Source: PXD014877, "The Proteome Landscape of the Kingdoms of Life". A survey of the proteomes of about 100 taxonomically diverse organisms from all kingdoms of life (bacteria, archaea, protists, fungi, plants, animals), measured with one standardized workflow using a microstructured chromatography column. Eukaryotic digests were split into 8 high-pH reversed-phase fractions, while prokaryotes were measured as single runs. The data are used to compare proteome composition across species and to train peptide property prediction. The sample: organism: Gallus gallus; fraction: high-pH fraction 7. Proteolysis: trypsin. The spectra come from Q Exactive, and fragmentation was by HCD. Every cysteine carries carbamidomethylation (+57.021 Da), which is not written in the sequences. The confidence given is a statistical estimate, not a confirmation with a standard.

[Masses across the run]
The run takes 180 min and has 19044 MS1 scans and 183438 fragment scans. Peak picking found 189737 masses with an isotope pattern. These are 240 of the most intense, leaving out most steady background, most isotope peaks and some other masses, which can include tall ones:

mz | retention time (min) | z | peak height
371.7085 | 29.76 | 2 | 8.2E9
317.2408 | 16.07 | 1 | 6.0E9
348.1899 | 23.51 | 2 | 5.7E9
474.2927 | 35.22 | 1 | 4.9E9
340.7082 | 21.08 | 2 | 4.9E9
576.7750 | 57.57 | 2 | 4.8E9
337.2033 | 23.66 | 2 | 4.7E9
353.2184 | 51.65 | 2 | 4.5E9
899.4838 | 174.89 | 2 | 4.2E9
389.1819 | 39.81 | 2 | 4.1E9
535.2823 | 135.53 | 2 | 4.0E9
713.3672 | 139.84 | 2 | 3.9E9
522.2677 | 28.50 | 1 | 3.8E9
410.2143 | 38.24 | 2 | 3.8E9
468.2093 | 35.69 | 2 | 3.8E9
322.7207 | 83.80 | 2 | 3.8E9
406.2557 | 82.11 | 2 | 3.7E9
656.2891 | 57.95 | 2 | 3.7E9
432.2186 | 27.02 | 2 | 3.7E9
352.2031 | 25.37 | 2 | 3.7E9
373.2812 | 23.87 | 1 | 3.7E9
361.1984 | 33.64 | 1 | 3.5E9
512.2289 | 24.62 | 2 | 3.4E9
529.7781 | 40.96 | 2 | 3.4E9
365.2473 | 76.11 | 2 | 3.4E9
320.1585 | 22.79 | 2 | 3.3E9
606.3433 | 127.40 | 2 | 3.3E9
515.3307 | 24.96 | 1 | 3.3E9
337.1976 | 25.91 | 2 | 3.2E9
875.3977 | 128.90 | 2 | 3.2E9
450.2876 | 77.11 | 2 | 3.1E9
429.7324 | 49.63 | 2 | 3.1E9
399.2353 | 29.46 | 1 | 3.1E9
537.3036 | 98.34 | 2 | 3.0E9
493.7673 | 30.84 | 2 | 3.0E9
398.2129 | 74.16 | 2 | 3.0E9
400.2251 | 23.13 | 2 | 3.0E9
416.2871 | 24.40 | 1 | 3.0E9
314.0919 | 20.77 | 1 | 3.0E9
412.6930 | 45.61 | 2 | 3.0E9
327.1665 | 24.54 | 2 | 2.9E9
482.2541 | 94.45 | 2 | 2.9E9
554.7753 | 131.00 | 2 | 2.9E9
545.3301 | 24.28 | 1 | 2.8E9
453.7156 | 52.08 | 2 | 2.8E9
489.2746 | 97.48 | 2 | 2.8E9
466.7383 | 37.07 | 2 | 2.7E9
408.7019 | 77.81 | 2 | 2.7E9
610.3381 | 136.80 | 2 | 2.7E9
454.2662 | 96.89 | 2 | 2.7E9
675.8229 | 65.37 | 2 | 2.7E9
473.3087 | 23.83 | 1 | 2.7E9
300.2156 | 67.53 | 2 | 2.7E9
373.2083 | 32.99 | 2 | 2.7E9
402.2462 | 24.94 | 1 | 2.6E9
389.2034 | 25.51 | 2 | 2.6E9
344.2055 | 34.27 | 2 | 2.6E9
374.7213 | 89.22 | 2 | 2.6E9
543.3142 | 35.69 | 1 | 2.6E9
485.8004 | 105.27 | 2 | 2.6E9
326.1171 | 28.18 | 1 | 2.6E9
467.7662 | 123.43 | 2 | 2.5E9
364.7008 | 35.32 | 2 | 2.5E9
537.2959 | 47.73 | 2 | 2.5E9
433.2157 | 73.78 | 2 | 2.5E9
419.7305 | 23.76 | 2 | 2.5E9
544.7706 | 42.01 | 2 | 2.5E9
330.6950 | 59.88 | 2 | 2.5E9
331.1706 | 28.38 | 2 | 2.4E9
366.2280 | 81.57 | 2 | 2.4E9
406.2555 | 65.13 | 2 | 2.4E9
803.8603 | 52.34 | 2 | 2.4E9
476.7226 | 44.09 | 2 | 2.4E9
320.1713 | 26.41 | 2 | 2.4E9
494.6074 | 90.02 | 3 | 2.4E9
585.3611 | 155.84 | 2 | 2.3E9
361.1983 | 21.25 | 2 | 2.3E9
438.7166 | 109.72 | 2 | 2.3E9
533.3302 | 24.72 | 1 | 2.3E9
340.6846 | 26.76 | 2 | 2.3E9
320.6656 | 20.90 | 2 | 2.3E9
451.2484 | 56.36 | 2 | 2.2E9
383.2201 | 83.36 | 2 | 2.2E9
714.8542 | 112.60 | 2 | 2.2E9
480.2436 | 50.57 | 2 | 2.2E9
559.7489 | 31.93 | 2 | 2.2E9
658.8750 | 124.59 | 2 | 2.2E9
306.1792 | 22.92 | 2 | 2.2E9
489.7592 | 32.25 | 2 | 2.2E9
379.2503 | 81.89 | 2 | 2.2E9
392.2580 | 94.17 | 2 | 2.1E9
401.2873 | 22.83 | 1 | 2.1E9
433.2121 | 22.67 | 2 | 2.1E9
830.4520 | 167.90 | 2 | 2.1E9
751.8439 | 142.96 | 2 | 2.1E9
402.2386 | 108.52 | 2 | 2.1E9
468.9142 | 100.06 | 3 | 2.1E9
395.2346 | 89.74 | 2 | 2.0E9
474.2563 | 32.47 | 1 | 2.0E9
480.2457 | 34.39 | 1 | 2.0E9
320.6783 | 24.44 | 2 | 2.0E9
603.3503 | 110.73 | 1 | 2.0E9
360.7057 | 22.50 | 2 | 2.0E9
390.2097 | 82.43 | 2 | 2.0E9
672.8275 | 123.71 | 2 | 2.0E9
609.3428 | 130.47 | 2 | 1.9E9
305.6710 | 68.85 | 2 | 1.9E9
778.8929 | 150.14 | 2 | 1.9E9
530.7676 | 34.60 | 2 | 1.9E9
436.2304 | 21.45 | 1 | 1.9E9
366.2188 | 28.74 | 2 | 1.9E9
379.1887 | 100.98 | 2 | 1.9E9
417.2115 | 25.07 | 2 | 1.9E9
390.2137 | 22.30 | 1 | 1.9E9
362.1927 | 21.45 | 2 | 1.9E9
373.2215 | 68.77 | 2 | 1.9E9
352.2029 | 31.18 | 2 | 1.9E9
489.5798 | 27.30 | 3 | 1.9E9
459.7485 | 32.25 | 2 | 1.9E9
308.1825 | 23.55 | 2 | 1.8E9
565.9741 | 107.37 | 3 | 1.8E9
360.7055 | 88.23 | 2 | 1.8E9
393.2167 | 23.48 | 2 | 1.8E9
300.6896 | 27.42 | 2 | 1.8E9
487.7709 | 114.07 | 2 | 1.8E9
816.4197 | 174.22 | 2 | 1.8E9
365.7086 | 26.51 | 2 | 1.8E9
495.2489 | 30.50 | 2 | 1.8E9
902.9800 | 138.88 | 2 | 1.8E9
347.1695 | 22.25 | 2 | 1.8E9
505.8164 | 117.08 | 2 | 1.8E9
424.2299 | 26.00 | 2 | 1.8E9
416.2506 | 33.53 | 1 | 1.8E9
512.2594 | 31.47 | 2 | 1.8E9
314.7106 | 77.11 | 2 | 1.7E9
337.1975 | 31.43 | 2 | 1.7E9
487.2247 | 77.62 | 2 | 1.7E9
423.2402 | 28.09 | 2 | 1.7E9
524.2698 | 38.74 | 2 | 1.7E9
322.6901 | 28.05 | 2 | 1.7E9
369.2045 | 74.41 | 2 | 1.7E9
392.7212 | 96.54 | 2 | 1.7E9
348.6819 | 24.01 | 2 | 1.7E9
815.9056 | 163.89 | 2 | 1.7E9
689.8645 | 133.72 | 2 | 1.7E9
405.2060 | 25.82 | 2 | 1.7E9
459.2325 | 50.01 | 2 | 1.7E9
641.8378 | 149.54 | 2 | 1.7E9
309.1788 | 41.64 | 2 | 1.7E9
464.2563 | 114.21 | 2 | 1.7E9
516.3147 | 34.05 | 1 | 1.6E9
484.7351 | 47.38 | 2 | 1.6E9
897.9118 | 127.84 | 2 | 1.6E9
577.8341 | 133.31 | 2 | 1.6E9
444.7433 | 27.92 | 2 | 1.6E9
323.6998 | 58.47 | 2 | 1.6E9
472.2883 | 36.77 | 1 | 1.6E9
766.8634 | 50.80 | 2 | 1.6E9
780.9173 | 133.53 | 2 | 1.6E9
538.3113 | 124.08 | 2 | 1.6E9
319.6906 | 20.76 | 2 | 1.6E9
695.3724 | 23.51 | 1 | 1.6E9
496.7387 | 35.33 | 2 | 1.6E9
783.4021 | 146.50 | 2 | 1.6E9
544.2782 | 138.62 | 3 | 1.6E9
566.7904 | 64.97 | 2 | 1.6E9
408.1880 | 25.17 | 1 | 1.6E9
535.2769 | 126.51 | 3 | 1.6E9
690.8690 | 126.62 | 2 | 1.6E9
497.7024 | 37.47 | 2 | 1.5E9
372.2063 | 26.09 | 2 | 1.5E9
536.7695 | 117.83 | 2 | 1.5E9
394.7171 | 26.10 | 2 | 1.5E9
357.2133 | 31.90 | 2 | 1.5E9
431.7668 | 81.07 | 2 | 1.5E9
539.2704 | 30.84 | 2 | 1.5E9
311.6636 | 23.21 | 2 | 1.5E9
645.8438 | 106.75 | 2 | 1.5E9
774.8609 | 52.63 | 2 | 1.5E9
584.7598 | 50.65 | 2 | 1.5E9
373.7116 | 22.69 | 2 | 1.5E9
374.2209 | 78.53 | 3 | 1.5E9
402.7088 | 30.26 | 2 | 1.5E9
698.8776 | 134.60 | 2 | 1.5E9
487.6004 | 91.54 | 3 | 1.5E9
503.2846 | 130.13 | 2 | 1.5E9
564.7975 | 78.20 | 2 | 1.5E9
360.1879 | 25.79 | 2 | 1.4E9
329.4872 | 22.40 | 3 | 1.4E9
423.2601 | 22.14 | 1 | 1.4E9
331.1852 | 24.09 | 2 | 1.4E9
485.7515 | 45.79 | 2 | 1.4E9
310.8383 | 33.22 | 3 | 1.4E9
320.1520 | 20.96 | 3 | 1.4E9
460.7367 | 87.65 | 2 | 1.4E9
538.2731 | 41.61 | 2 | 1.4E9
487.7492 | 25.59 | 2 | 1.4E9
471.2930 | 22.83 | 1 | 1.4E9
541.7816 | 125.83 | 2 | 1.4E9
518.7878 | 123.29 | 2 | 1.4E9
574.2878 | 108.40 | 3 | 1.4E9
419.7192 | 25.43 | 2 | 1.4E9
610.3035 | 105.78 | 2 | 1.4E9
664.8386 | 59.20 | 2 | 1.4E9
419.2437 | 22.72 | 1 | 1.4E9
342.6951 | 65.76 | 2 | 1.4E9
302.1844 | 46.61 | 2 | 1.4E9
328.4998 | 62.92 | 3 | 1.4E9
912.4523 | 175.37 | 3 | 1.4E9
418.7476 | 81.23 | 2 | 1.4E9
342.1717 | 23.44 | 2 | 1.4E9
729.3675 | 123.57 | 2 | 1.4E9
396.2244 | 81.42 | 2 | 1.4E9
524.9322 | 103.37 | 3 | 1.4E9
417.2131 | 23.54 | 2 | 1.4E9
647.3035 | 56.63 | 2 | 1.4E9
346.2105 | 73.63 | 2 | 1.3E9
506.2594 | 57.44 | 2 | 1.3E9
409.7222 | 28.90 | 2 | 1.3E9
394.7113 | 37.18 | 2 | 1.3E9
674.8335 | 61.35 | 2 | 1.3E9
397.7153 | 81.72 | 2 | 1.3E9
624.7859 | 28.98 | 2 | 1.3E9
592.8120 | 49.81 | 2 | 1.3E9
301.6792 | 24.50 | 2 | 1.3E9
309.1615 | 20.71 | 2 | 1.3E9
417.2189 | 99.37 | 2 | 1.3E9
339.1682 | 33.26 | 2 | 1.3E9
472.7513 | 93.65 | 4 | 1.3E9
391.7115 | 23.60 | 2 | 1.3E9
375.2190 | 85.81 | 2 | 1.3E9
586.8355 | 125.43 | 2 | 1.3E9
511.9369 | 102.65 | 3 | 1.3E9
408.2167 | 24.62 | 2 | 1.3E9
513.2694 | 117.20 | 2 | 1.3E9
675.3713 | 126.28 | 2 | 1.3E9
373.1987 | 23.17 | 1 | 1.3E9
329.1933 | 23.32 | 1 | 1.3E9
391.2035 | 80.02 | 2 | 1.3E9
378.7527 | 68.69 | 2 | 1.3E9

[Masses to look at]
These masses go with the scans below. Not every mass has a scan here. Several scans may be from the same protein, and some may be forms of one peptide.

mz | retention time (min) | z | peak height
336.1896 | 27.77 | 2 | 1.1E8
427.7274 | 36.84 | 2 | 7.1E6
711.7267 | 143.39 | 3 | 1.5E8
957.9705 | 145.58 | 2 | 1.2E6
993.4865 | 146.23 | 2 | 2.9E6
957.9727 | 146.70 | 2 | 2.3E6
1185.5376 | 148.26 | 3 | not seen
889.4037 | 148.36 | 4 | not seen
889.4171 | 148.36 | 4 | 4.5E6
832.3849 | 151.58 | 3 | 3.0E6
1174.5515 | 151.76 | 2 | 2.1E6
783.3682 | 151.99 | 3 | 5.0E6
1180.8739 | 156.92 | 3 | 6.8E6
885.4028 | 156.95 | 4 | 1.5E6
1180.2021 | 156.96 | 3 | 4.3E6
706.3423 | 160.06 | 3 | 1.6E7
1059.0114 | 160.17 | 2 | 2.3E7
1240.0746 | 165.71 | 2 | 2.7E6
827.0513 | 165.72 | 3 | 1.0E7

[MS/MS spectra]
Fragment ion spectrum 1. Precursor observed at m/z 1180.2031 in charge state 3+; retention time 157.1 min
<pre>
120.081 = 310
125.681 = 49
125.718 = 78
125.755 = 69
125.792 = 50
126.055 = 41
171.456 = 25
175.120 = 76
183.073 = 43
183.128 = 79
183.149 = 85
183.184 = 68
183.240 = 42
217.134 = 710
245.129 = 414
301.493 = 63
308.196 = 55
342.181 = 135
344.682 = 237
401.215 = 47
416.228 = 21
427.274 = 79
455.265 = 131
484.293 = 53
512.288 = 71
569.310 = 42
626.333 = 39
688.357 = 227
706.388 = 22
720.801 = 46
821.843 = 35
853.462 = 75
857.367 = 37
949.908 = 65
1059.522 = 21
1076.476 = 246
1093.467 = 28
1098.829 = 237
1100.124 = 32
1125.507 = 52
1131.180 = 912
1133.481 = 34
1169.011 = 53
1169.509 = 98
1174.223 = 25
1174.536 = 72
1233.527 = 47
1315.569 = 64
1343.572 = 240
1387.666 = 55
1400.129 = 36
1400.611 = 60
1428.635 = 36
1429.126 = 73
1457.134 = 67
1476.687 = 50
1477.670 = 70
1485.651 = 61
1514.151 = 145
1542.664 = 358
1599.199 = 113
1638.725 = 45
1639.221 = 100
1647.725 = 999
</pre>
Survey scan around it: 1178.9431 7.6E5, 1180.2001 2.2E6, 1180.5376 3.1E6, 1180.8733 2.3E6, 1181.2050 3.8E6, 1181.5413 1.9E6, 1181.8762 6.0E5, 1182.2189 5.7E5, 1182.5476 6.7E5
Sequence: FPPLGGGGGIGYEANPGVGQAAMSGSMMGSDMRPER, probability 0.98
Source protein: Splicing factor proline and glutamine rich (SFPQ, A0A1D5P8I3)
Peak identities:
  175.120 y1+
  401.215 y3+
  688.357 y5+
  344.682 y5++
  720.801 y13++
  821.843 y15++
  857.367 y16++
  949.908 y18++
  1076.476 y21++
  1133.481 y22++
  1169.011 y23++
  1233.527 y24++
  1343.572 y26++
  1400.129 y27++
  1428.635 y28++
  1457.134 y29++
  1485.651 y30++
  1514.151 y31++
  1542.664 y32++
  1599.199 y33++
  1647.725 y34++
  1098.829 y34+++
  1131.180 y35+++
  245.129 b2+
  342.181 b3+
  455.265 b4+
  512.288 b5+
  569.310 b6+
  626.333 b7+
  853.462 b10+
  1387.666 b15+
  1638.725 y34-H2O++
  1639.221 y34-NH3++
  217.134 a2+
  427.274 a4+
  484.293 a5+
  1174.223 p-H2O+++
  1174.536 p-NH3+++
  308.196 int(PPL)
  120.081 imm F
  1169.509 y23++ 13C
  1429.126 y28++ 13C

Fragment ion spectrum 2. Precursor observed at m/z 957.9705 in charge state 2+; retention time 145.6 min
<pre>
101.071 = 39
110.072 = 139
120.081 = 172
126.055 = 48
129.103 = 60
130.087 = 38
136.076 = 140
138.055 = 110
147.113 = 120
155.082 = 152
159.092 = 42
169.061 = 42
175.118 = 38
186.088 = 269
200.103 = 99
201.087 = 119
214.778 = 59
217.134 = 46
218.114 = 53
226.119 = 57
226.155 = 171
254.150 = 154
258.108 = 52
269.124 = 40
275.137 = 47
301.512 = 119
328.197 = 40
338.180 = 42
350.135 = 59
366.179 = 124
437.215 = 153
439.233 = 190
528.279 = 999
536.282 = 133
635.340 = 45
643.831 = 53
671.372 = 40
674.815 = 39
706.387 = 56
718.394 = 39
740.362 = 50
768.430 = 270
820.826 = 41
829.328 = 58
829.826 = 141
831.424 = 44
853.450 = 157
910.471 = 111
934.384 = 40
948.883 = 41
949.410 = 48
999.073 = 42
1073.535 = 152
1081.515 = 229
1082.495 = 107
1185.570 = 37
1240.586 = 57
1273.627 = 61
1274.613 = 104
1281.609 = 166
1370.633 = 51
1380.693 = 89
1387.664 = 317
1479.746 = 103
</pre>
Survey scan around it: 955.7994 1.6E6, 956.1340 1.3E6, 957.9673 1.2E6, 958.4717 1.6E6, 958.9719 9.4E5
Sequence: FPPLGGGGGIGYEANPGVGQA, probability 0.90
Source protein: Splicing factor proline and glutamine rich (SFPQ, A0A1D5P8I3)
Peak identities:
  218.114 y2+
  275.137 y3+
  528.279 y6+
  740.362 b9+
  853.450 b10+
  910.471 b11+
  1073.535 b12+
  1273.627 b14+
  1387.664 b15+
  200.103 y2-H2O+
  201.087 y2-NH3+
  258.108 y3-NH3+
  1370.633 b15-NH3+
  217.134 a2+
  254.150 int(PGV)
  269.124 int(NPG)
  350.135 int(GYE)
  439.233 int(PGVGQ)
  101.071 imm Q
  120.081 imm F
  136.076 imm Y

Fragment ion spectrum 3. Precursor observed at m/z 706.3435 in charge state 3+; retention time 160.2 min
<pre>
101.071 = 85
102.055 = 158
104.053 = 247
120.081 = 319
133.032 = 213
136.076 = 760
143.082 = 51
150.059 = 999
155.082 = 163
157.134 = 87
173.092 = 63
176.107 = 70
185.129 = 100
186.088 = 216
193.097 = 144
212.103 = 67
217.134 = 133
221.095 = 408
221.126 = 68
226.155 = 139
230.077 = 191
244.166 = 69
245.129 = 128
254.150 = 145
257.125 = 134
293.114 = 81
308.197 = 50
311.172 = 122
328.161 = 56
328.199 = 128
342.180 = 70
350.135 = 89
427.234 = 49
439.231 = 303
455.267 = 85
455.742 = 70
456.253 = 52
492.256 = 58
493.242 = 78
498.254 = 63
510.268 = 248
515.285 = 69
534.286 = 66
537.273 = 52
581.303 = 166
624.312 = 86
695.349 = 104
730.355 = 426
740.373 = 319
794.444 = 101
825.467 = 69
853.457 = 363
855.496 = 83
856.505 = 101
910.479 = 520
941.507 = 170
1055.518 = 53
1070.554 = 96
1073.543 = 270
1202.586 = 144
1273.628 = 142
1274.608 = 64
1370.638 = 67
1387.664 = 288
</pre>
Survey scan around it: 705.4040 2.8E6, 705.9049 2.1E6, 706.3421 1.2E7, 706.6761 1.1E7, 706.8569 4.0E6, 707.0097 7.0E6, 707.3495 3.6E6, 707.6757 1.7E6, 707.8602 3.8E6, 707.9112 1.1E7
Relative to scan 2, this peptide measures about 202.08 Da heavier. Shared peaks include scan 2's b9+, b10+, b11+, b12+, b14+ and b15+. Moved by the same mass: that scan's y6+ to 730.355 (y8+ here).
Sequence: FPPLGGGGGIGYEANPGVGQAAM, probability 0.98
Source protein: Splicing factor proline and glutamine rich (SFPQ, A0A1D5P8I3)
Peak identities:
  150.059 y1+
  221.095 y2+
  730.355 y8+
  245.129 b2+
  342.180 b3+
  455.267 b4+
  740.373 b9+
  853.457 b10+
  910.479 b11+
  1073.543 b12+
  1202.586 b13+
  1273.628 b14+
  1387.664 b15+
  1370.638 b15-NH3+
  217.134 a2+
  825.467 a10+
  143.082 int(AA)
  155.082 int(PG)
  186.088 int(AN)
  212.103 int(NP)
  254.150 int(PGV)
  257.125 int(GQA)
  293.114 int(YE)
  308.197 int(PPL)
  311.172 int(PGVG)
  328.161 int(GQAA)
  350.135 int(GYE)
  439.231 int(PGVGQ)
  510.268 int(PGVGQA)
  101.071 imm Q
  102.055 imm E
  104.053 imm M
  120.081 imm F
  136.076 imm Y

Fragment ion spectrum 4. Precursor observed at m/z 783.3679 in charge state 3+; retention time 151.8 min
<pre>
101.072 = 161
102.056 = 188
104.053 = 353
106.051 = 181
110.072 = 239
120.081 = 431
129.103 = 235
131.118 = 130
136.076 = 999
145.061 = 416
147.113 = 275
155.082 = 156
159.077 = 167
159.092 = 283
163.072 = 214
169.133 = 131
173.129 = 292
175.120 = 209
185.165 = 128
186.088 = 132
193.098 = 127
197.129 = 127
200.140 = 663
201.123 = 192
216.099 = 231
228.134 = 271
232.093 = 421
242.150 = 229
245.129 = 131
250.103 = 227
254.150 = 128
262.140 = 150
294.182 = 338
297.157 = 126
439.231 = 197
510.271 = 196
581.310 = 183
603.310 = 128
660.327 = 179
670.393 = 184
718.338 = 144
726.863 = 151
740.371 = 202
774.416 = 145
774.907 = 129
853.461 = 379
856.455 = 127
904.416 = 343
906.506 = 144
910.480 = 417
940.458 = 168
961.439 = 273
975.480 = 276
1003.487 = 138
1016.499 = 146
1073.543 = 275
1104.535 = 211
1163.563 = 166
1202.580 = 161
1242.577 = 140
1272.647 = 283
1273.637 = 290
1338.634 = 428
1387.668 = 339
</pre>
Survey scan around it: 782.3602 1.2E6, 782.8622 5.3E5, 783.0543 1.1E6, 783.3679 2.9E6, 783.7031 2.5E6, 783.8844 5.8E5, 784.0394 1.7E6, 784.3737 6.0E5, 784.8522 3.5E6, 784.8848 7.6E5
Against scan 3, the neutral mass is about 231.07 Da heavier. The peaks in common include scan 3's b2+, b9+, b10+, b11+, b12+, b13+, b14+ and b15+. Moved by the same mass: scan 3's y8+ to 961.439 (y11+ here).
Sequence: FPPLGGGGGIGYEANPGVGQAAMSGS, probability 0.90
Source protein: Splicing factor proline and glutamine rich (SFPQ, A0A1D5P8I3)
Peak identities:
  106.051 y1+
  163.072 y2+
  250.103 y3+
  961.439 y11+
  245.129 b2+
  740.371 b9+
  853.461 b10+
  910.480 b11+
  1073.543 b12+
  1202.580 b13+
  1273.637 b14+
  1387.668 b15+
  145.061 y2-H2O+
  232.093 y3-H2O+
  228.134 int(LGG)
  254.150 int(PGV)
  439.231 int(PGVGQ)
  510.271 int(PGVGQA)
  101.072 imm Q
  102.056 imm E
  104.053 imm M
  120.081 imm F
  136.076 imm Y

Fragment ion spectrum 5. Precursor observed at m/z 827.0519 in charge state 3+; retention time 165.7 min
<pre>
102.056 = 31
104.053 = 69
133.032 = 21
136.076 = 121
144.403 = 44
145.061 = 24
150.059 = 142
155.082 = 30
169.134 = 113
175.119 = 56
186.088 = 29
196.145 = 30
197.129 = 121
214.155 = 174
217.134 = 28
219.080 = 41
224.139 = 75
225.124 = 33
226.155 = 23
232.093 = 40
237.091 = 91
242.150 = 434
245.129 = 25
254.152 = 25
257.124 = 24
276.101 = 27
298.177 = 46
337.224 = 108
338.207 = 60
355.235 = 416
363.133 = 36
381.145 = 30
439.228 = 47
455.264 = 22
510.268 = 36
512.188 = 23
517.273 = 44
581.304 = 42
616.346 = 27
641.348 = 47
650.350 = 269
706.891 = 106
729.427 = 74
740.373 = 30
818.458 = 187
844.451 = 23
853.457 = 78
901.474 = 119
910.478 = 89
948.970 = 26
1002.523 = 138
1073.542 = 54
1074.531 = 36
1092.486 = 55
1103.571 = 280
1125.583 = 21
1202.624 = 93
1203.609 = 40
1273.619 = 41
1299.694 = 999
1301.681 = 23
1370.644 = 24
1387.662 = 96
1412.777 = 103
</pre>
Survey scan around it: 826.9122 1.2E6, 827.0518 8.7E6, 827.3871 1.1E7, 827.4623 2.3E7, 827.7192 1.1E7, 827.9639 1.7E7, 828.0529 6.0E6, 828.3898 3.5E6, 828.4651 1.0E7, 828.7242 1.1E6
Against scan 4, the neutral mass is about 131.05 Da heavier. Recurring here: that scan's b2+, b9+, b10+, b11+, b12+, b14+ and b15+. Shifted by that mass: that scan's y3+ to 381.145 (y4+ here), y11+ to 1092.486 (y12+ here).
Sequence: FPPLGGGGGIGYEANPGVGQAAMSGSM, probability 0.90
Source protein: Splicing factor proline and glutamine rich (SFPQ, A0A1D5P8I3)
Peak identities:
  150.059 y1+
  237.091 y2+
  381.145 y4+
  512.188 y5+
  1092.486 y12+
  245.129 b2+
  455.264 b4+
  740.373 b9+
  853.457 b10+
  910.478 b11+
  1073.542 b12+
  1273.619 b14+
  1387.662 b15+
  219.080 y2-H2O+
  276.101 y3-H2O+
  363.133 y4-H2O+
  1370.644 b15-NH3+
  217.134 a2+
  102.056 imm E
  104.053 imm M
  136.076 imm Y

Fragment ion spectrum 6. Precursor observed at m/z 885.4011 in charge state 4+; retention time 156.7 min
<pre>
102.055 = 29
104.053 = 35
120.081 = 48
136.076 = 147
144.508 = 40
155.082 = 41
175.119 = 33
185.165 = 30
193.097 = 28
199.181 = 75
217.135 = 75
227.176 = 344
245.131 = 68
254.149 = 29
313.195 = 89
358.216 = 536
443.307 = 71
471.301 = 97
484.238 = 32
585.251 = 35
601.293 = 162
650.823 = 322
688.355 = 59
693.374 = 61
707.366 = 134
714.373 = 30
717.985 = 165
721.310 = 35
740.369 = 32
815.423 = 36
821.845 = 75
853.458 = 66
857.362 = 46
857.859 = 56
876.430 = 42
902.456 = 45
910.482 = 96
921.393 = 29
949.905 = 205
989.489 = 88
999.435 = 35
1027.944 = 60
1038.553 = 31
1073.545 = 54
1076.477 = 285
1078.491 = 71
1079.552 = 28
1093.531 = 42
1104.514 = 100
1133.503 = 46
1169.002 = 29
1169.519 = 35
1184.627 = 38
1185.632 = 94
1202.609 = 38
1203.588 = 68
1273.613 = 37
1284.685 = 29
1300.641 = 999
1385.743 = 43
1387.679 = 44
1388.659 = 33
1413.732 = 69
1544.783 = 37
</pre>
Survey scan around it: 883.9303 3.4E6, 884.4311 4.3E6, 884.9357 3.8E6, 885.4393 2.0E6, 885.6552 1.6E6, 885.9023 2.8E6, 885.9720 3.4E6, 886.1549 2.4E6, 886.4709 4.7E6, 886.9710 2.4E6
Same neutral mass as scan 1, at another charge and at about the same time. Shared peaks include scan 1's y1+, y5+, y15++, y16++, y18++, y21++, y22++ and y23++.
Sequence: FPPLGGGGGIGYEANPGVGQAAMSGSMMGSDMRPER, probability 0.90
Source protein: Splicing factor proline and glutamine rich (SFPQ, A0A1D5P8I3)
Peak identities:
  175.119 y1+
  688.355 y5+
  1078.491 y9+
  821.845 y15++
  857.362 y16++
  921.393 y17++
  949.905 y18++
  999.435 y19++
  1027.944 y20++
  1076.477 y21++
  717.985 y21+++
  1133.503 y22++
  1169.002 y23++
  245.131 b2+
  740.369 b9+
  853.458 b10+
  910.482 b11+
  1073.545 b12+
  1273.613 b14+
  1387.679 b15+
  217.135 a2+
  254.149 int(PGV)
  102.055 imm E
  104.053 imm M
  120.081 imm F
  136.076 imm Y
  857.859 y16++ 13C
Another precursor seems to contribute: ILMLPVDSSTLPEAER, 2+, precursor 885.97. Ions: b2+ 227.176, b3+ 358.216, b4+ 471.301, y5+ 601.293, y7+ 815.423, y8+ 902.456, y9+ 989.489, y10+ 1104.514, y11+ 1203.588, y12+ 1300.641, y13+ 1413.732

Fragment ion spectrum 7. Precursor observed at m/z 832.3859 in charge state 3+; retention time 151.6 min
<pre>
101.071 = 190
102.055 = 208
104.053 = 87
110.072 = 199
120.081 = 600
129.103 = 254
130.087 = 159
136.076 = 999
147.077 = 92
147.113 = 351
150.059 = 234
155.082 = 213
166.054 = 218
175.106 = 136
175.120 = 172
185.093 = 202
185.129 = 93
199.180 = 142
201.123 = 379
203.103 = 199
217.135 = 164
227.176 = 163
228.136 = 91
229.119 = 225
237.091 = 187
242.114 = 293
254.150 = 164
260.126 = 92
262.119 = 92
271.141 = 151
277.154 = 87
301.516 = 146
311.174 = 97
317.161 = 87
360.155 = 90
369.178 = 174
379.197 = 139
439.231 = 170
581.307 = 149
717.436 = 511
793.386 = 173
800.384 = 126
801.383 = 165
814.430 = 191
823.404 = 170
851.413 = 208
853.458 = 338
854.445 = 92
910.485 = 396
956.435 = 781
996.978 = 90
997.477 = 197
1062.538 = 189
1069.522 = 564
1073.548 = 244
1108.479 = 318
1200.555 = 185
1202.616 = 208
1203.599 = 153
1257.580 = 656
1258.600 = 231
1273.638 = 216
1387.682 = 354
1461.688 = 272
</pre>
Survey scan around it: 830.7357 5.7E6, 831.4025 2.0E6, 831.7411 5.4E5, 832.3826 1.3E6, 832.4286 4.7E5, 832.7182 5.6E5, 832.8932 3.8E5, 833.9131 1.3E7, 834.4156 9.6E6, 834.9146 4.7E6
Relative to scan 5, this peptide measures about 16.00 Da heavier. Shared peaks include scan 5's b10+, b11+, b12+, b14+, b15+, y1+ and y2+. Shifted by that mass: scan 5's y12+ to 1108.479.
Sequence: FPPLGGGGGIGYEANPGVGQAAM[Oxidation]SGSM, probability 0.65
Source protein: Splicing factor proline and glutamine rich (SFPQ, A0A1D5P8I3), if the peptide is right
Peak identities:
  150.059 y1+
  237.091 y2+
  1108.479 y12+
  853.458 b10+
  910.485 b11+
  1073.548 b12+
  1273.638 b14+
  1387.682 b15+
  217.135 a2+
  228.136 int(LGG)
  254.150 int(PGV)
  271.141 int(QAA)
  311.174 int(PGVG)
  439.231 int(PGVGQ)
  101.071 imm Q
  102.055 imm E
  104.053 imm M
  120.081 imm F
  136.076 imm Y

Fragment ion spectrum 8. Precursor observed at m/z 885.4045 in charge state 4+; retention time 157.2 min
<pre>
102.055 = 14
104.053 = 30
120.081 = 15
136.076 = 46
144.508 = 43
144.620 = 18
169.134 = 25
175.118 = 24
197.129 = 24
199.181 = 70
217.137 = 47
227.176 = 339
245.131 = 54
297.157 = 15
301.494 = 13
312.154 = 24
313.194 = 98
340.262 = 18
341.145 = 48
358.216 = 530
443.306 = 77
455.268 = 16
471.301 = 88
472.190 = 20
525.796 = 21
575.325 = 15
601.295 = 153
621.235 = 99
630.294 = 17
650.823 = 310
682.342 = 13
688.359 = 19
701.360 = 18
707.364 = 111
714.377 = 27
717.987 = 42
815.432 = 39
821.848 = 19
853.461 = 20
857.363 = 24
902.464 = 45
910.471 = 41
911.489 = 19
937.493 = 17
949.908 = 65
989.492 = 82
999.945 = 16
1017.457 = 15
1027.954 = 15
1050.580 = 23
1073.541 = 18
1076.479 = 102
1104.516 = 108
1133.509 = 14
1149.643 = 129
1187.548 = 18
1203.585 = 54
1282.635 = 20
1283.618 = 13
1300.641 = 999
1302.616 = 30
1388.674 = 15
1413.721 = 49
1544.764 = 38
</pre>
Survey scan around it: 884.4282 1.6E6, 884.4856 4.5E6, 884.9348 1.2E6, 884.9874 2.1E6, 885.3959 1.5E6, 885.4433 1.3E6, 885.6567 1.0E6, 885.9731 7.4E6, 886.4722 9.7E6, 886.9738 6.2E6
Same neutral mass as scan 1, at another charge and at about the same time. Shared peaks include scan 1's b4+, b10+, y1+, y5+, y15++, y16++, y18++ and y21++.
Sequence: FPPLGGGGGIGYEANPGVGQAAMSGSMMGSDMRPER, probability 0.90
Source protein: Splicing factor proline and glutamine rich (SFPQ, A0A1D5P8I3)
Peak identities:
  175.118 y1+
  688.359 y5+
  821.848 y15++
  857.363 y16++
  949.908 y18++
  1027.954 y20++
  1076.479 y21++
  717.987 y21+++
  1133.509 y22++
  245.131 b2+
  455.268 b4+
  853.461 b10+
  910.471 b11+
  1073.541 b12+
  217.137 a2+
  102.055 imm E
  104.053 imm M
  120.081 imm F
  136.076 imm Y
Another precursor seems to contribute: ILMLPVDSSTLPEAER, 2+, precursor 885.97. Ions: b2+ 227.176, b3+ 358.216, b4+ 471.301, y5+ 601.295, y6+ 714.377, y7+ 815.432, y8+ 902.464, y9+ 989.492, y10+ 1104.516, y11+ 1203.585, y12+ 1300.641, y13+ 1413.721, y14+ 1544.764

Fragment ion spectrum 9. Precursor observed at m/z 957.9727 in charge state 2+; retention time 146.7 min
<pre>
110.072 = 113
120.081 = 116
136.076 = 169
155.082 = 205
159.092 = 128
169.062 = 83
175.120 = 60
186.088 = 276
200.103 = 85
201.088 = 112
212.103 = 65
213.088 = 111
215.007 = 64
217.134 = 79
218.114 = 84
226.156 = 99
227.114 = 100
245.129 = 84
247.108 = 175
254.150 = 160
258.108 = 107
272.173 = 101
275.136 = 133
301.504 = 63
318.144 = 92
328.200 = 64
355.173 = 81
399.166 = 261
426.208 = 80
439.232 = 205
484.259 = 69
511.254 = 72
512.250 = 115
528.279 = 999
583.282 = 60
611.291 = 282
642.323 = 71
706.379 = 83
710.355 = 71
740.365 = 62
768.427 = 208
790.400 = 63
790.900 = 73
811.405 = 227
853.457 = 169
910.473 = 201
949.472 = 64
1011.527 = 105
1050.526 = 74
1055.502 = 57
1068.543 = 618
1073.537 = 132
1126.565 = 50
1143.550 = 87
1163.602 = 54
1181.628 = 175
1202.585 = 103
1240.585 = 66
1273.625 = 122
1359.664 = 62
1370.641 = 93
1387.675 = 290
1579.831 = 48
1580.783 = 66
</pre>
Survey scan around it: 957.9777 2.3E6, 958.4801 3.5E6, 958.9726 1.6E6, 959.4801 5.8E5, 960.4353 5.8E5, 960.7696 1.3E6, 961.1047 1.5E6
Same precursor as scan 2. The peaks in common include scan 2's b10+, b11+, b12+, b14+, b15+, y2+, y3+ and y6+.
Sequence: FPPLGGGGGIGYEANPGVGQA, probability 0.99
Source protein: Splicing factor proline and glutamine rich (SFPQ, A0A1D5P8I3)
Peak identities:
  218.114 y2+
  275.136 y3+
  528.279 y6+
  642.323 y7+
  245.129 b2+
  853.457 b10+
  910.473 b11+
  1073.537 b12+
  1202.585 b13+
  1273.625 b14+
  1387.675 b15+
  200.103 y2-H2O+
  201.088 y2-NH3+
  258.108 y3-NH3+
  511.254 y6-NH3+
  1370.641 b15-NH3+
  217.134 a2+
  1359.664 a15+
  254.150 int(PGV)
  439.232 int(PGVGQ)
  120.081 imm F
  136.076 imm Y

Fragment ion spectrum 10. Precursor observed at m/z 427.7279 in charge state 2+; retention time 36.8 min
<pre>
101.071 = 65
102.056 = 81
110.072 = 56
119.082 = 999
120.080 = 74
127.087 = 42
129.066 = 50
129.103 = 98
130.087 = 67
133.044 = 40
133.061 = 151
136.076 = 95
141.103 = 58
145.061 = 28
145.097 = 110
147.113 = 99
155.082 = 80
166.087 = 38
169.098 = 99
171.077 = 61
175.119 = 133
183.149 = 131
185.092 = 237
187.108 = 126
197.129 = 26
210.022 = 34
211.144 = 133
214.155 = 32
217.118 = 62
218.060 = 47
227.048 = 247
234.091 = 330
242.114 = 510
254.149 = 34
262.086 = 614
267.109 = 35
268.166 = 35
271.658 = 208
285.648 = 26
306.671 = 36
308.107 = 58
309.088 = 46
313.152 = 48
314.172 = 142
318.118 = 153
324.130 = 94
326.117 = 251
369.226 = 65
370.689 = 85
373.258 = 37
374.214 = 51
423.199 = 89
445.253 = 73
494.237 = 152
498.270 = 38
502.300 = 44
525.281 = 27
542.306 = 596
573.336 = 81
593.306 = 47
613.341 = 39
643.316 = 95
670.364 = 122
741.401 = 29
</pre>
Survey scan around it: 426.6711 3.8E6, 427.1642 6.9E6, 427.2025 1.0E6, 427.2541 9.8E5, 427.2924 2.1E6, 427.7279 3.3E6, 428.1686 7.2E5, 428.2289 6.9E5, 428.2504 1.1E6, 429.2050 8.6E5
Sequence: [Acetyl]-AAGAPAAGAR, probability 0.95
Source protein: Rho GTPase-activating protein 19 (ARHGAP19, Q5F3G0)
Peak identities:
  175.119 y1+
  374.214 y4+
  445.253 y5+
  542.306 y6+
  271.658 y6++
  613.341 y7+
  670.364 y8+
  741.401 y9+
  185.092 b2+
  242.114 b3+
  313.152 b4+
  525.281 y6-NH3+

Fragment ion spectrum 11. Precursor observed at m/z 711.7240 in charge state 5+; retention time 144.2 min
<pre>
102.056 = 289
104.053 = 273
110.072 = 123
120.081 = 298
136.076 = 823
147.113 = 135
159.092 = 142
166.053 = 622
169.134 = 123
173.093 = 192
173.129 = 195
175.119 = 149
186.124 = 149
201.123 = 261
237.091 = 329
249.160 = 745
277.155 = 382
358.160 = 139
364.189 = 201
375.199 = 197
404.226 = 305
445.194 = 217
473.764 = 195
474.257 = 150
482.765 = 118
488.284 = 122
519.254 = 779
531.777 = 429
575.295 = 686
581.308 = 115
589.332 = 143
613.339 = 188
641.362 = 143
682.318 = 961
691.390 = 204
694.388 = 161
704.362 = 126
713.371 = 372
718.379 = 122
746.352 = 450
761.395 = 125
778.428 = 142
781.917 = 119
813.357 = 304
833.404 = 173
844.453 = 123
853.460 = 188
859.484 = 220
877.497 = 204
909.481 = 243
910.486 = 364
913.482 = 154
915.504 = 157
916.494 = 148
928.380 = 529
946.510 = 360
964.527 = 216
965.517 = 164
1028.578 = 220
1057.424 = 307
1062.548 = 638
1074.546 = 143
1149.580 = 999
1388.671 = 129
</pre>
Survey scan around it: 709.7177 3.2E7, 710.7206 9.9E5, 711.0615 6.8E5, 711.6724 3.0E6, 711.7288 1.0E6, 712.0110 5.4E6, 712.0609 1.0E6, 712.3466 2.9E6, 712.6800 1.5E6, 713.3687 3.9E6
Sequence: FPPLGGGGGIGYEANPGVGQAAM[Oxidation]SGSMMGSDMRPER, probability 0.25; else FPPLGGGGGIGYEANPGVGQAAMSGSMM[Oxidation]GSDMRPER, probability 0.10; else FPPLGGGGGIGYEANPGVGQAAMSGSMMGSDM[Oxidation]RPER, probability 0.10; else FPPLGGGGGIGYEANPGVGQAAMSGSM[Oxidation]MGSDMRPER, probability 0.10
These differ only in where the modification sits.
Source protein: Splicing factor proline and glutamine rich (SFPQ, A0A1D5P8I3), if the peptide is right
Peak identities for the first candidate:
  175.119 y1+
  853.460 b10+
  910.486 b11+
  102.056 imm E
  104.053 imm M
  120.081 imm F
  136.076 imm Y
Another precursor seems to contribute: LGGLTQAPGNPVLAVQINQDK, 3+, precursor 711.73. Ions: y1+ 147.113, b7+ 641.362, y7+ 844.453, b10+ 909.481, y9+ 1028.578

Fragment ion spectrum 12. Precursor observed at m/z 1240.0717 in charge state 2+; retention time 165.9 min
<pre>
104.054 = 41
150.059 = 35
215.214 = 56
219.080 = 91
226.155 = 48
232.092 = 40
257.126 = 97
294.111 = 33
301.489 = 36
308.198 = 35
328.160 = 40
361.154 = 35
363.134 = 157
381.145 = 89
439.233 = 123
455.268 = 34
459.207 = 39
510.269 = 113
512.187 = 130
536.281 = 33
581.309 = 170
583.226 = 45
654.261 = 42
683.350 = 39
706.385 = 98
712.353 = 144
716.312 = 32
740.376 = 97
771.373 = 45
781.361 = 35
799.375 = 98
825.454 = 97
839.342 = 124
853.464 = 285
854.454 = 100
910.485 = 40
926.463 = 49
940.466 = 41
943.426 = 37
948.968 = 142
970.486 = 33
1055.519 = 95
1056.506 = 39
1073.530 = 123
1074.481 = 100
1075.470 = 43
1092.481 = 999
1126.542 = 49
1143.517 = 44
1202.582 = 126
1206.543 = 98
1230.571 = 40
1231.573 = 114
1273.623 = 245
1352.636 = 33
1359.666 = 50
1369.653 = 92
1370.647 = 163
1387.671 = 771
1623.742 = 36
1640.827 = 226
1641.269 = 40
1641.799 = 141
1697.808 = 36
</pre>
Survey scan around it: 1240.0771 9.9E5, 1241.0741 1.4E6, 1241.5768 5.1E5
Same neutral mass as scan 5, in a different charge state and at about the same time. Shared peaks include scan 5's b11+, b12+, b14+, b15+, y1+, y4+, y5+ and y12+.
Sequence: FPPLGGGGGIGYEANPGVGQAAMSGSM, probability 0.99
Source protein: Splicing factor proline and glutamine rich (SFPQ, A0A1D5P8I3)
Peak identities:
  150.059 y1+
  294.111 y3+
  381.145 y4+
  512.187 y5+
  583.226 y6+
  654.261 y7+
  839.342 y9+
  1092.481 y12+
  1206.543 y13+
  455.268 b4+
  683.350 b8+
  740.376 b9+
  853.464 b10+
  910.485 b11+
  1073.530 b12+
  1202.582 b13+
  1273.623 b14+
  1387.671 b15+
  1640.827 b18+
  1697.808 b19+
  219.080 y2-H2O+
  363.134 y4-H2O+
  1074.481 y12-H2O+
  1075.470 y12-NH3+
  1055.519 b12-H2O+
  1369.653 b15-H2O+
  1370.647 b15-NH3+
  1231.573 p-NH3++
  232.092 int(SGS)
  257.126 int(GQA)
  308.198 int(PPL)
  328.160 int(GQAA)
  361.154 int(AAMS)
  439.233 int(PGVGQ)
  510.269 int(PGVGQA)
  104.054 imm M

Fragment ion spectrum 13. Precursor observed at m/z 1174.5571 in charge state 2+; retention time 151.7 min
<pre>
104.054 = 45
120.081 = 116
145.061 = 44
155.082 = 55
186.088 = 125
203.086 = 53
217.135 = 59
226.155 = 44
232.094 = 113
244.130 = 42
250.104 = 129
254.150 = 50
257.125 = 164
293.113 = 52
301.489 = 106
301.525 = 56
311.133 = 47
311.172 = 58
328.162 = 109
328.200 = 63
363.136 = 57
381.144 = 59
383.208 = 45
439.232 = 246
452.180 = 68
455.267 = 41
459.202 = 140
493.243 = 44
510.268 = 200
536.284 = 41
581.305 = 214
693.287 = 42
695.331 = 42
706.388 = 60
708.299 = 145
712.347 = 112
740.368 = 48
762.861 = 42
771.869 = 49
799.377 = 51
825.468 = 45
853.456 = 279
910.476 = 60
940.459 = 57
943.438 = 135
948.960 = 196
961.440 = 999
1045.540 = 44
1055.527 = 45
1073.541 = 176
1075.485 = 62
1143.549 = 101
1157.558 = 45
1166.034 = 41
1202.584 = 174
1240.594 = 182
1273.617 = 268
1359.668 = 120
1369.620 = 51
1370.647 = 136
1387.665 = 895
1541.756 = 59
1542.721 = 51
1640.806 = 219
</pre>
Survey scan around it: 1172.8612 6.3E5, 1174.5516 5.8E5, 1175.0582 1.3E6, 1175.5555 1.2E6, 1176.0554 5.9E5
The same neutral mass as scan 4, at another charge and at about the same time. Shared peaks include that scan's b10+, b11+, b12+, b13+, b14+, b15+, y3+ and y11+.
Sequence: FPPLGGGGGIGYEANPGVGQAAMSGS, probability 0.99
Source protein: Splicing factor proline and glutamine rich (SFPQ, A0A1D5P8I3)
Peak identities:
  250.104 y3+
  381.144 y4+
  452.180 y5+
  708.299 y8+
  961.440 y11+
  1075.485 y12+
  455.267 b4+
  740.368 b9+
  853.456 b10+
  910.476 b11+
  1073.541 b12+
  1202.584 b13+
  1273.617 b14+
  1387.665 b15+
  1640.806 b18+
  145.061 y2-H2O+
  232.094 y3-H2O+
  363.136 y4-H2O+
  943.438 y11-H2O+
  1055.527 b12-H2O+
  1370.647 b15-NH3+
  217.135 a2+
  825.468 a10+
  1045.540 a12+
  1359.668 a15+
  1166.034 p-NH3++
  155.082 int(PG)
  186.088 int(AN)
  203.086 int(AM)
  254.150 int(PGV)
  257.125 int(GQA)
  293.113 int(YE)
  311.172 int(PGVG)
  328.162 int(GQAA)
  439.232 int(PGVGQ)
  510.268 int(PGVGQA)
  104.054 imm M
  120.081 imm F

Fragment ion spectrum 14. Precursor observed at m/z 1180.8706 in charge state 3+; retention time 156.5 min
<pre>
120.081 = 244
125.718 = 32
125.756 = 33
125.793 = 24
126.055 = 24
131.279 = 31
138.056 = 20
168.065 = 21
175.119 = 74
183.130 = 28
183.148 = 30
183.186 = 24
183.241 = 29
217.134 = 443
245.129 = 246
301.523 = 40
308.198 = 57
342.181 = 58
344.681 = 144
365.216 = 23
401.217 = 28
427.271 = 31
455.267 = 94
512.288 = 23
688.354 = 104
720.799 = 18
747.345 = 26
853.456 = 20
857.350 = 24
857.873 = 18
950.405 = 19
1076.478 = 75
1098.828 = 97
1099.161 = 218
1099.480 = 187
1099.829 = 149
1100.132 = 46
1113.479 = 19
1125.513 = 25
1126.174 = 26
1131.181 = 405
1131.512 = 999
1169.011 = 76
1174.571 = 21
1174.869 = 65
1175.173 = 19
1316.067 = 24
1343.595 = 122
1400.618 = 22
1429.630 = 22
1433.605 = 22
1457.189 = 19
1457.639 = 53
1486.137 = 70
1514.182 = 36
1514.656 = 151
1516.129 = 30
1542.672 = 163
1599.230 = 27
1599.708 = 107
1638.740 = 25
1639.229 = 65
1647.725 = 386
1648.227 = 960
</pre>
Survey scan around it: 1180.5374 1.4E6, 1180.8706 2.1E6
Sequence: FPPLGGGGGIGYEANPGVGQAAMSGSMMGSDMRPER selected as M+2, probability 0.60; else FPPLGGGGGIGYEAN[Deamidated]PGVGQAAMSGSMMGSDMRPER selected as M+1, probability 0.25
A deamidated peptide is hard to tell from a heavier isotope of the unmodified one.
Source protein: Splicing factor proline and glutamine rich (SFPQ, A0A1D5P8I3)
Peak identities for the first candidate:
  175.119 y1+
  401.217 y3+
  688.354 y5+
  344.681 y5++
  720.799 y13++
  857.350 y16++
  1076.478 y21++
  1169.011 y23++
  1343.595 y26++
  1514.182 y31++
  1542.672 y32++
  1599.230 y33++
  1647.725 y34++
  1098.828 y34+++
  1131.181 y35+++
  245.129 b2+
  342.181 b3+
  455.267 b4+
  512.288 b5+
  853.456 b10+
  1638.740 y34-H2O++
  1639.229 y34-NH3++
  217.134 a2+
  427.271 a4+
  308.198 int(PPL)
  365.216 int(PPLG)
  120.081 imm F
  1099.161 y34+++ 13C
  1131.512 y35+++ 13C
  1648.227 y34++ 13C

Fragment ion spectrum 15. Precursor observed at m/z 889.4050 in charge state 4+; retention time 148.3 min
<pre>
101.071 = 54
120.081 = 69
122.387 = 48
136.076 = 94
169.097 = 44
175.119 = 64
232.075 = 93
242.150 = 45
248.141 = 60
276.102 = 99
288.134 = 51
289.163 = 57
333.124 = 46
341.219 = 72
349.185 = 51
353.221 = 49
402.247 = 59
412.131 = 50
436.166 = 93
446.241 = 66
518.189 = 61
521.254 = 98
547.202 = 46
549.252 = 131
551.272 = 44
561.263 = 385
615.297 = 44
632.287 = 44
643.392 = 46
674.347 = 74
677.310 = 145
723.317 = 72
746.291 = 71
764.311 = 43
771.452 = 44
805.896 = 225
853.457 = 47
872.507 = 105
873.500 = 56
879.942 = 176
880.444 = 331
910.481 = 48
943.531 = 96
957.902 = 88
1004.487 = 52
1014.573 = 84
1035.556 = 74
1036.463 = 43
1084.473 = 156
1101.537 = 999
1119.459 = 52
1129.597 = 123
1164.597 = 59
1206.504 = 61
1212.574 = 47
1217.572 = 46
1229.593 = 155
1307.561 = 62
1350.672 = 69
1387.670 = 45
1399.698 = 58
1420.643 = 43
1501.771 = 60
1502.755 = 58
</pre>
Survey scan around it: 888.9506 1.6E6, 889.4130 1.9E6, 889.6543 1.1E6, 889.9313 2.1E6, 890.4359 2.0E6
Sequence: FPPLGGGGGIGYEANPGVGQAAM[Oxidation]SGSMMGSDMRPER, probability 0.15; else FPPLGGGGGIGYEANPGVGQAAMSGSMM[Oxidation]GSDMRPER, probability 0.15; else FPPLGGGGGIGYEANPGVGQAAMSGSM[Oxidation]MGSDMRPER, probability 0.15; else FPPLGGGGGIGYEANPGVGQAAMSGSMMGSDM[Oxidation]RPER, probability 0.15
These differ only in where the modification sits.
Source protein: Splicing factor proline and glutamine rich (SFPQ, A0A1D5P8I3), if the peptide is right
Peak identities for the first candidate:
  175.119 y1+
  957.902 y18++
  1084.473 y21++
  723.317 y21+++
  853.457 b10+
  910.481 b11+
  1387.670 b15+
  101.071 imm Q
  120.081 imm F
  136.076 imm Y

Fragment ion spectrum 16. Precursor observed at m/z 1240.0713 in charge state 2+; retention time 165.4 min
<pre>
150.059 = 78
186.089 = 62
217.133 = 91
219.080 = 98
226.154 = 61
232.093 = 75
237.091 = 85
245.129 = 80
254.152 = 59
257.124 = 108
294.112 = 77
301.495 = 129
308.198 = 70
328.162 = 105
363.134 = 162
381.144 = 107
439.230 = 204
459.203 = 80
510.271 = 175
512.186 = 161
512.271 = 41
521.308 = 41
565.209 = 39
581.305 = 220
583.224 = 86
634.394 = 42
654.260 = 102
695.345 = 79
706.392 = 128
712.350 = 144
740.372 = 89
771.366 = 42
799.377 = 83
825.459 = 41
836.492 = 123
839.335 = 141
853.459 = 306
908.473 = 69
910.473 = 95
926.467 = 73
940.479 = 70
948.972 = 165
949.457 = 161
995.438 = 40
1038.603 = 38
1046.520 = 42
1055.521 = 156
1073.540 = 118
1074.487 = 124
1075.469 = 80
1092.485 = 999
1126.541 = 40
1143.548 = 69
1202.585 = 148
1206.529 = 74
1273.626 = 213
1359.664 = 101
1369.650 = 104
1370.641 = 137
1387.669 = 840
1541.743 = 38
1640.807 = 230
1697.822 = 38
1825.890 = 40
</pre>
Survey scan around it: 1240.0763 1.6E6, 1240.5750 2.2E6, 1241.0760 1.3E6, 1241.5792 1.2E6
The same precursor as scan 12. The peaks in common include that scan's y3+, y4+, y5+, y6+, y7+, y9+, y12+ and y13+.
Sequence: FPPLGGGGGIGYEANPGVGQAAMSGSM, probability 0.98
Source protein: Splicing factor proline and glutamine rich (SFPQ, A0A1D5P8I3)
Peak identities:
  150.059 y1+
  237.091 y2+
  294.112 y3+
  381.144 y4+
  512.186 y5+
  583.224 y6+
  654.260 y7+
  839.335 y9+
  995.438 y11+
  1092.485 y12+
  1206.529 y13+
  245.129 b2+
  740.372 b9+
  853.459 b10+
  910.473 b11+
  1073.540 b12+
  1202.585 b13+
  1273.626 b14+
  1387.669 b15+
  1541.743 b17+
  1640.807 b18+
  1697.822 b19+
  1825.890 b20+
  219.080 y2-H2O+
  363.134 y4-H2O+
  565.209 y6-H2O+
  1369.650 b15-H2O+
  1370.641 b15-NH3+
  217.133 a2+
  825.459 a10+
  1359.664 a15+
  186.089 int(AN)
  232.093 int(SGS)
  254.152 int(PGV)
  257.124 int(GQA)
  308.198 int(PPL)
  328.162 int(GQAA)
  439.230 int(PGVGQ)
  510.271 int(PGVGQA)

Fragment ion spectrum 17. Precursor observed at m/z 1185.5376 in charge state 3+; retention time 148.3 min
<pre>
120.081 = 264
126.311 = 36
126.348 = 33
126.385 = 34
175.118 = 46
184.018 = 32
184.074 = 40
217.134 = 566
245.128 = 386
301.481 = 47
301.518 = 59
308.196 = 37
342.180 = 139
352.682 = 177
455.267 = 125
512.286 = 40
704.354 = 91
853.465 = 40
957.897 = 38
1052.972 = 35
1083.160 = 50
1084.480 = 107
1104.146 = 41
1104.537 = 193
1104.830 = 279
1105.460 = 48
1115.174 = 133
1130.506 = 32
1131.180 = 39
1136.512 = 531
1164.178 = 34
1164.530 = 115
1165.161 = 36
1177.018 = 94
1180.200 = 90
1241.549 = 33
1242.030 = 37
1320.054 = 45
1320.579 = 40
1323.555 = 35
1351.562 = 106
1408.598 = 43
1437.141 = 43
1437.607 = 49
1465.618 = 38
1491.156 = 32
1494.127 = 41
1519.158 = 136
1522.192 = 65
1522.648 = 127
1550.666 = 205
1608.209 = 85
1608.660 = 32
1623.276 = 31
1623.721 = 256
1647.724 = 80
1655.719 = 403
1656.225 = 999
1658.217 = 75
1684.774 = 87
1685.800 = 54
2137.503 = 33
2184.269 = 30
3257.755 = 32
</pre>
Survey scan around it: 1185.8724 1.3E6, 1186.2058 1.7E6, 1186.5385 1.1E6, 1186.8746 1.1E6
Against scan 8, the neutral mass is about 16.00 Da heavier. Recurring here: scan 8's b2+, b4+, b10+ and y1+. Shifted by that mass, divided by the ion's charge: that scan's y5+ to 704.354, y18++ to 957.897, y21++ to 1084.480.
Sequence: FPPLGGGGGIGYEANPGVGQAAMSGSMMGSDM[Oxidation]RPER, probability 0.85
Source protein: Splicing factor proline and glutamine rich (SFPQ, A0A1D5P8I3)
Peak identities:
  175.118 y1+
  704.354 y5+
  352.682 y5++
  957.897 y18++
  1084.480 y21++
  1177.018 y23++
  1241.549 y24++
  1351.562 y26++
  1550.666 y32++
  1655.719 y34++
  1136.512 y35+++
  245.128 b2+
  342.180 b3+
  455.267 b4+
  512.286 b5+
  853.465 b10+
  217.134 a2+
  308.196 int(PPL)
  120.081 imm F
  1656.225 y34++ 13C

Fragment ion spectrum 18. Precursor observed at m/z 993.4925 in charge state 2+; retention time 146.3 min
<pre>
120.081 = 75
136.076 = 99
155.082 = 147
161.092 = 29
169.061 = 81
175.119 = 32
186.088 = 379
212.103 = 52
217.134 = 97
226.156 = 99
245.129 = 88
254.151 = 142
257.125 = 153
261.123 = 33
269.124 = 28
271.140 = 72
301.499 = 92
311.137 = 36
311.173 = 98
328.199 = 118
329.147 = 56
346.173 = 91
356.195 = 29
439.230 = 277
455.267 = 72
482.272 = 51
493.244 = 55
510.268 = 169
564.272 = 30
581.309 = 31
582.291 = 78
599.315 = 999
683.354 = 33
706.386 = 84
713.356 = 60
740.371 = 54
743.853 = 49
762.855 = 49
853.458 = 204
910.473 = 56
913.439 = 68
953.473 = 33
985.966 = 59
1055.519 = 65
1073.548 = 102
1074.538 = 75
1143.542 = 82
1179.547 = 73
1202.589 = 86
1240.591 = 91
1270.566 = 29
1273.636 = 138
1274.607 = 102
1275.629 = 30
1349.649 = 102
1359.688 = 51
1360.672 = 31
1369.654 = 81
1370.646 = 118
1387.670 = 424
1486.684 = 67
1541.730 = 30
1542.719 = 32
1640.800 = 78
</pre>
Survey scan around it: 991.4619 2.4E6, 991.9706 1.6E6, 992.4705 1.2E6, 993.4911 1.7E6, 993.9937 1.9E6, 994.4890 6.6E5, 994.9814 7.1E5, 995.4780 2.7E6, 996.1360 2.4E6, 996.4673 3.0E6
Against scan 9, this peptide measures about 71.04 Da heavier. The peaks in common include scan 9's b2+, b10+, b11+, b12+, b13+, b14+ and b15+. Shifted by that mass: that scan's y3+ to 346.173 (y4+ here), y6+ to 599.315 (y7+ here), y7+ to 713.356 (y8+ here).
Sequence: FPPLGGGGGIGYEANPGVGQAA, probability 0.99
Source protein: Splicing factor proline and glutamine rich (SFPQ, A0A1D5P8I3)
Peak identities:
  161.092 y2+
  346.173 y4+
  599.315 y7+
  713.356 y8+
  913.439 y10+
  245.129 b2+
  455.267 b4+
  683.354 b8+
  740.371 b9+
  853.458 b10+
  910.473 b11+
  1073.548 b12+
  1202.589 b13+
  1273.636 b14+
  1387.670 b15+
  1541.730 b17+
  1640.800 b18+
  271.140 y3-H2O+
  329.147 y4-NH3+
  582.291 y7-NH3+
  1055.519 b12-H2O+
  1369.654 b15-H2O+
  1370.646 b15-NH3+
  217.134 a2+
  155.082 int(PG)
  186.088 int(AN)
  212.103 int(NP)
  254.151 int(PGV)
  257.125 int(GQA)
  269.124 int(NPG)
  311.173 int(PGVG)
  356.195 int(VGQA)
  439.230 int(PGVGQ)
  510.268 int(PGVGQA)
  120.081 imm F
  136.076 imm Y

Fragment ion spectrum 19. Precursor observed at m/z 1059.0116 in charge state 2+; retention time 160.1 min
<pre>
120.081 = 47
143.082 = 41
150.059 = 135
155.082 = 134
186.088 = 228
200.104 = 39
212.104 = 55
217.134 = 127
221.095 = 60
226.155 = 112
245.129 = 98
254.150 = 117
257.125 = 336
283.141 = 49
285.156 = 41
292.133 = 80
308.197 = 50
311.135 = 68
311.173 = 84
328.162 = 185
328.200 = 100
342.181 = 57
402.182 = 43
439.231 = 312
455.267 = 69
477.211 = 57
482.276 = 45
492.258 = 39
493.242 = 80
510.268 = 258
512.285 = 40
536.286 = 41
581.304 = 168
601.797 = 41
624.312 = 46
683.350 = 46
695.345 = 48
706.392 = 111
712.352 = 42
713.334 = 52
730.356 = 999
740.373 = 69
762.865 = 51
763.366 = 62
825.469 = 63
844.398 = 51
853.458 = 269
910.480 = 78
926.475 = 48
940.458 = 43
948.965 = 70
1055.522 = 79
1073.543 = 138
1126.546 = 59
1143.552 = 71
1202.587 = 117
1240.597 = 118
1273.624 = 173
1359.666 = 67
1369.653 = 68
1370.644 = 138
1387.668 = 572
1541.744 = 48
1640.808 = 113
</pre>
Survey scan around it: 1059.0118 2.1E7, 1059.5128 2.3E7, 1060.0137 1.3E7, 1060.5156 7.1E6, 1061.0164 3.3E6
Same neutral mass as scan 3, in a different charge state and at about the same time. Shared peaks include that scan's b11+, b12+, b13+, b14+, b15+, y1+, y2+ and y8+.
Sequence: FPPLGGGGGIGYEANPGVGQAAM, probability 0.98
Source protein: Splicing factor proline and glutamine rich (SFPQ, A0A1D5P8I3)
Peak identities:
  150.059 y1+
  221.095 y2+
  292.133 y3+
  477.211 y5+
  730.356 y8+
  844.398 y9+
  245.129 b2+
  342.181 b3+
  455.267 b4+
  512.285 b5+
  683.350 b8+
  740.373 b9+
  853.458 b10+
  910.480 b11+
  1073.543 b12+
  1202.587 b13+
  1273.624 b14+
  1387.668 b15+
  1541.744 b17+
  1640.808 b18+
  402.182 y4-H2O+
  713.334 y8-NH3+
  1369.653 b15-H2O+
  1370.644 b15-NH3+
  217.134 a2+
  1359.666 a15+
  143.082 int(AA)
  155.082 int(PG)
  186.088 int(AN)
  200.104 int(QA)
  212.104 int(NP)
  254.150 int(PGV)
  257.125 int(GQA)
  283.141 int(ANP)
  285.156 int(VGQ)
  308.197 int(PPL)
  311.173 int(PGVG)
  328.162 int(GQAA)
  439.231 int(PGVGQ)
  510.268 int(PGVGQA)
  120.081 imm F

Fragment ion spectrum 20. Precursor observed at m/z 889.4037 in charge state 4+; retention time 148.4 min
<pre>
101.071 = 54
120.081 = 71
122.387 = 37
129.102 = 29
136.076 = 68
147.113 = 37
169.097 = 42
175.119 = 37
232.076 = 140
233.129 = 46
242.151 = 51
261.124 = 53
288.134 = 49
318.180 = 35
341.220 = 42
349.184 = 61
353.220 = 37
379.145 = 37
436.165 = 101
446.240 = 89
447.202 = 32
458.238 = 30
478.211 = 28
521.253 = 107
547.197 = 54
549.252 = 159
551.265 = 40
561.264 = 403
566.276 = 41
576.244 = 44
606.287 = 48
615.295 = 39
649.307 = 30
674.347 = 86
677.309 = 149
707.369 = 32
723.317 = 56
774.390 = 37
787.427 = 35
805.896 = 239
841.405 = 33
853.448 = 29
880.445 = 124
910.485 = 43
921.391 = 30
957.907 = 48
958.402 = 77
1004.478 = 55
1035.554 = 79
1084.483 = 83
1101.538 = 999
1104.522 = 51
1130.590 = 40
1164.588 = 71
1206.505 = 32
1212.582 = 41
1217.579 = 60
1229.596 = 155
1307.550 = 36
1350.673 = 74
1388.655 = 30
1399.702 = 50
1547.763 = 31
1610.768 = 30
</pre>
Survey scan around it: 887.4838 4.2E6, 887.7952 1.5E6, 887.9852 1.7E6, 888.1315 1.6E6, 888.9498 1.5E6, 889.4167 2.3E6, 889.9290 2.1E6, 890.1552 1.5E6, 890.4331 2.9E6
Sequence: FPPLGGGGGIGYEANPGVGQAAM[Oxidation]SGSMMGSDMRPER, probability 0.15; else FPPLGGGGGIGYEANPGVGQAAMSGSMM[Oxidation]GSDMRPER, probability 0.15; else FPPLGGGGGIGYEANPGVGQAAMSGSM[Oxidation]MGSDMRPER, probability 0.15; else FPPLGGGGGIGYEANPGVGQAAMSGSMMGSDM[Oxidation]RPER, probability 0.10
These differ only in where the modification sits.
Source protein: Splicing factor proline and glutamine rich (SFPQ, A0A1D5P8I3), if the peptide is right
Peak identities for the first candidate:
  175.119 y1+
  957.907 y18++
  1084.483 y21++
  723.317 y21+++
  853.448 b10+
  910.485 b11+
  101.071 imm Q
  120.081 imm F
  136.076 imm Y
  958.402 y18++ 13C

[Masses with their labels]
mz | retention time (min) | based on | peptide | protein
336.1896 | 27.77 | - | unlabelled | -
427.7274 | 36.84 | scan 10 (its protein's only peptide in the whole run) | [Acetyl]-AAGAPAAGAR | ARHGAP19 (rests on one peptide)
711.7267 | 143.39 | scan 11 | FPPLGGGGGIGYEANPGVGQAAM[Oxidation]SGSMMGSDMRPER (only a guess) | SFPQ, if the peptide is right
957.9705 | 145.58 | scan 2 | FPPLGGGGGIGYEANPGVGQA | SFPQ
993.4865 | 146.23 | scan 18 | FPPLGGGGGIGYEANPGVGQAA | SFPQ
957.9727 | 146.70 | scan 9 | FPPLGGGGGIGYEANPGVGQA | SFPQ
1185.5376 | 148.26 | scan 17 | FPPLGGGGGIGYEANPGVGQAAMSGSMMGSDM[Oxidation]RPER | SFPQ
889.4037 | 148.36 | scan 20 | FPPLGGGGGIGYEANPGVGQAAM[Oxidation]SGSMMGSDMRPER (only a guess) | SFPQ, if the peptide is right
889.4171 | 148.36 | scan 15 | FPPLGGGGGIGYEANPGVGQAAM[Oxidation]SGSMMGSDMRPER (only a guess) | SFPQ, if the peptide is right
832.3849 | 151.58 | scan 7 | FPPLGGGGGIGYEANPGVGQAAM[Oxidation]SGSM (uncertain) | SFPQ, if the peptide is right
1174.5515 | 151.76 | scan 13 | FPPLGGGGGIGYEANPGVGQAAMSGS | SFPQ
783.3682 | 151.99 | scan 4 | FPPLGGGGGIGYEANPGVGQAAMSGS | SFPQ
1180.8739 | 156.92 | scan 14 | FPPLGGGGGIGYEANPGVGQAAMSGSMMGSDMRPER selected as M+2 (uncertain) | SFPQ
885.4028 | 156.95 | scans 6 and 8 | FPPLGGGGGIGYEANPGVGQAAMSGSMMGSDMRPER | SFPQ
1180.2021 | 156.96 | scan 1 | FPPLGGGGGIGYEANPGVGQAAMSGSMMGSDMRPER | SFPQ
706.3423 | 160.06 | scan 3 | FPPLGGGGGIGYEANPGVGQAAM | SFPQ
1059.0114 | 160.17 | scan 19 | FPPLGGGGGIGYEANPGVGQAAM | SFPQ
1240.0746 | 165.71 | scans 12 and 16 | FPPLGGGGGIGYEANPGVGQAAMSGSM | SFPQ
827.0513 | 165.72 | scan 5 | FPPLGGGGGIGYEANPGVGQAAMSGSM | SFPQ

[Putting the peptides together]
- Scans 1, 2, 3, 4, 5, 6, 8, 9, 12, 13, 14, 16, 17, 18 and 19: 6 peptides of Splicing factor proline and glutamine rich (SFPQ, A0A1D5P8I3). These scans cover residues 571-606 of its 647 residues. Scans 7, 11, 15 and 20 may belong here too.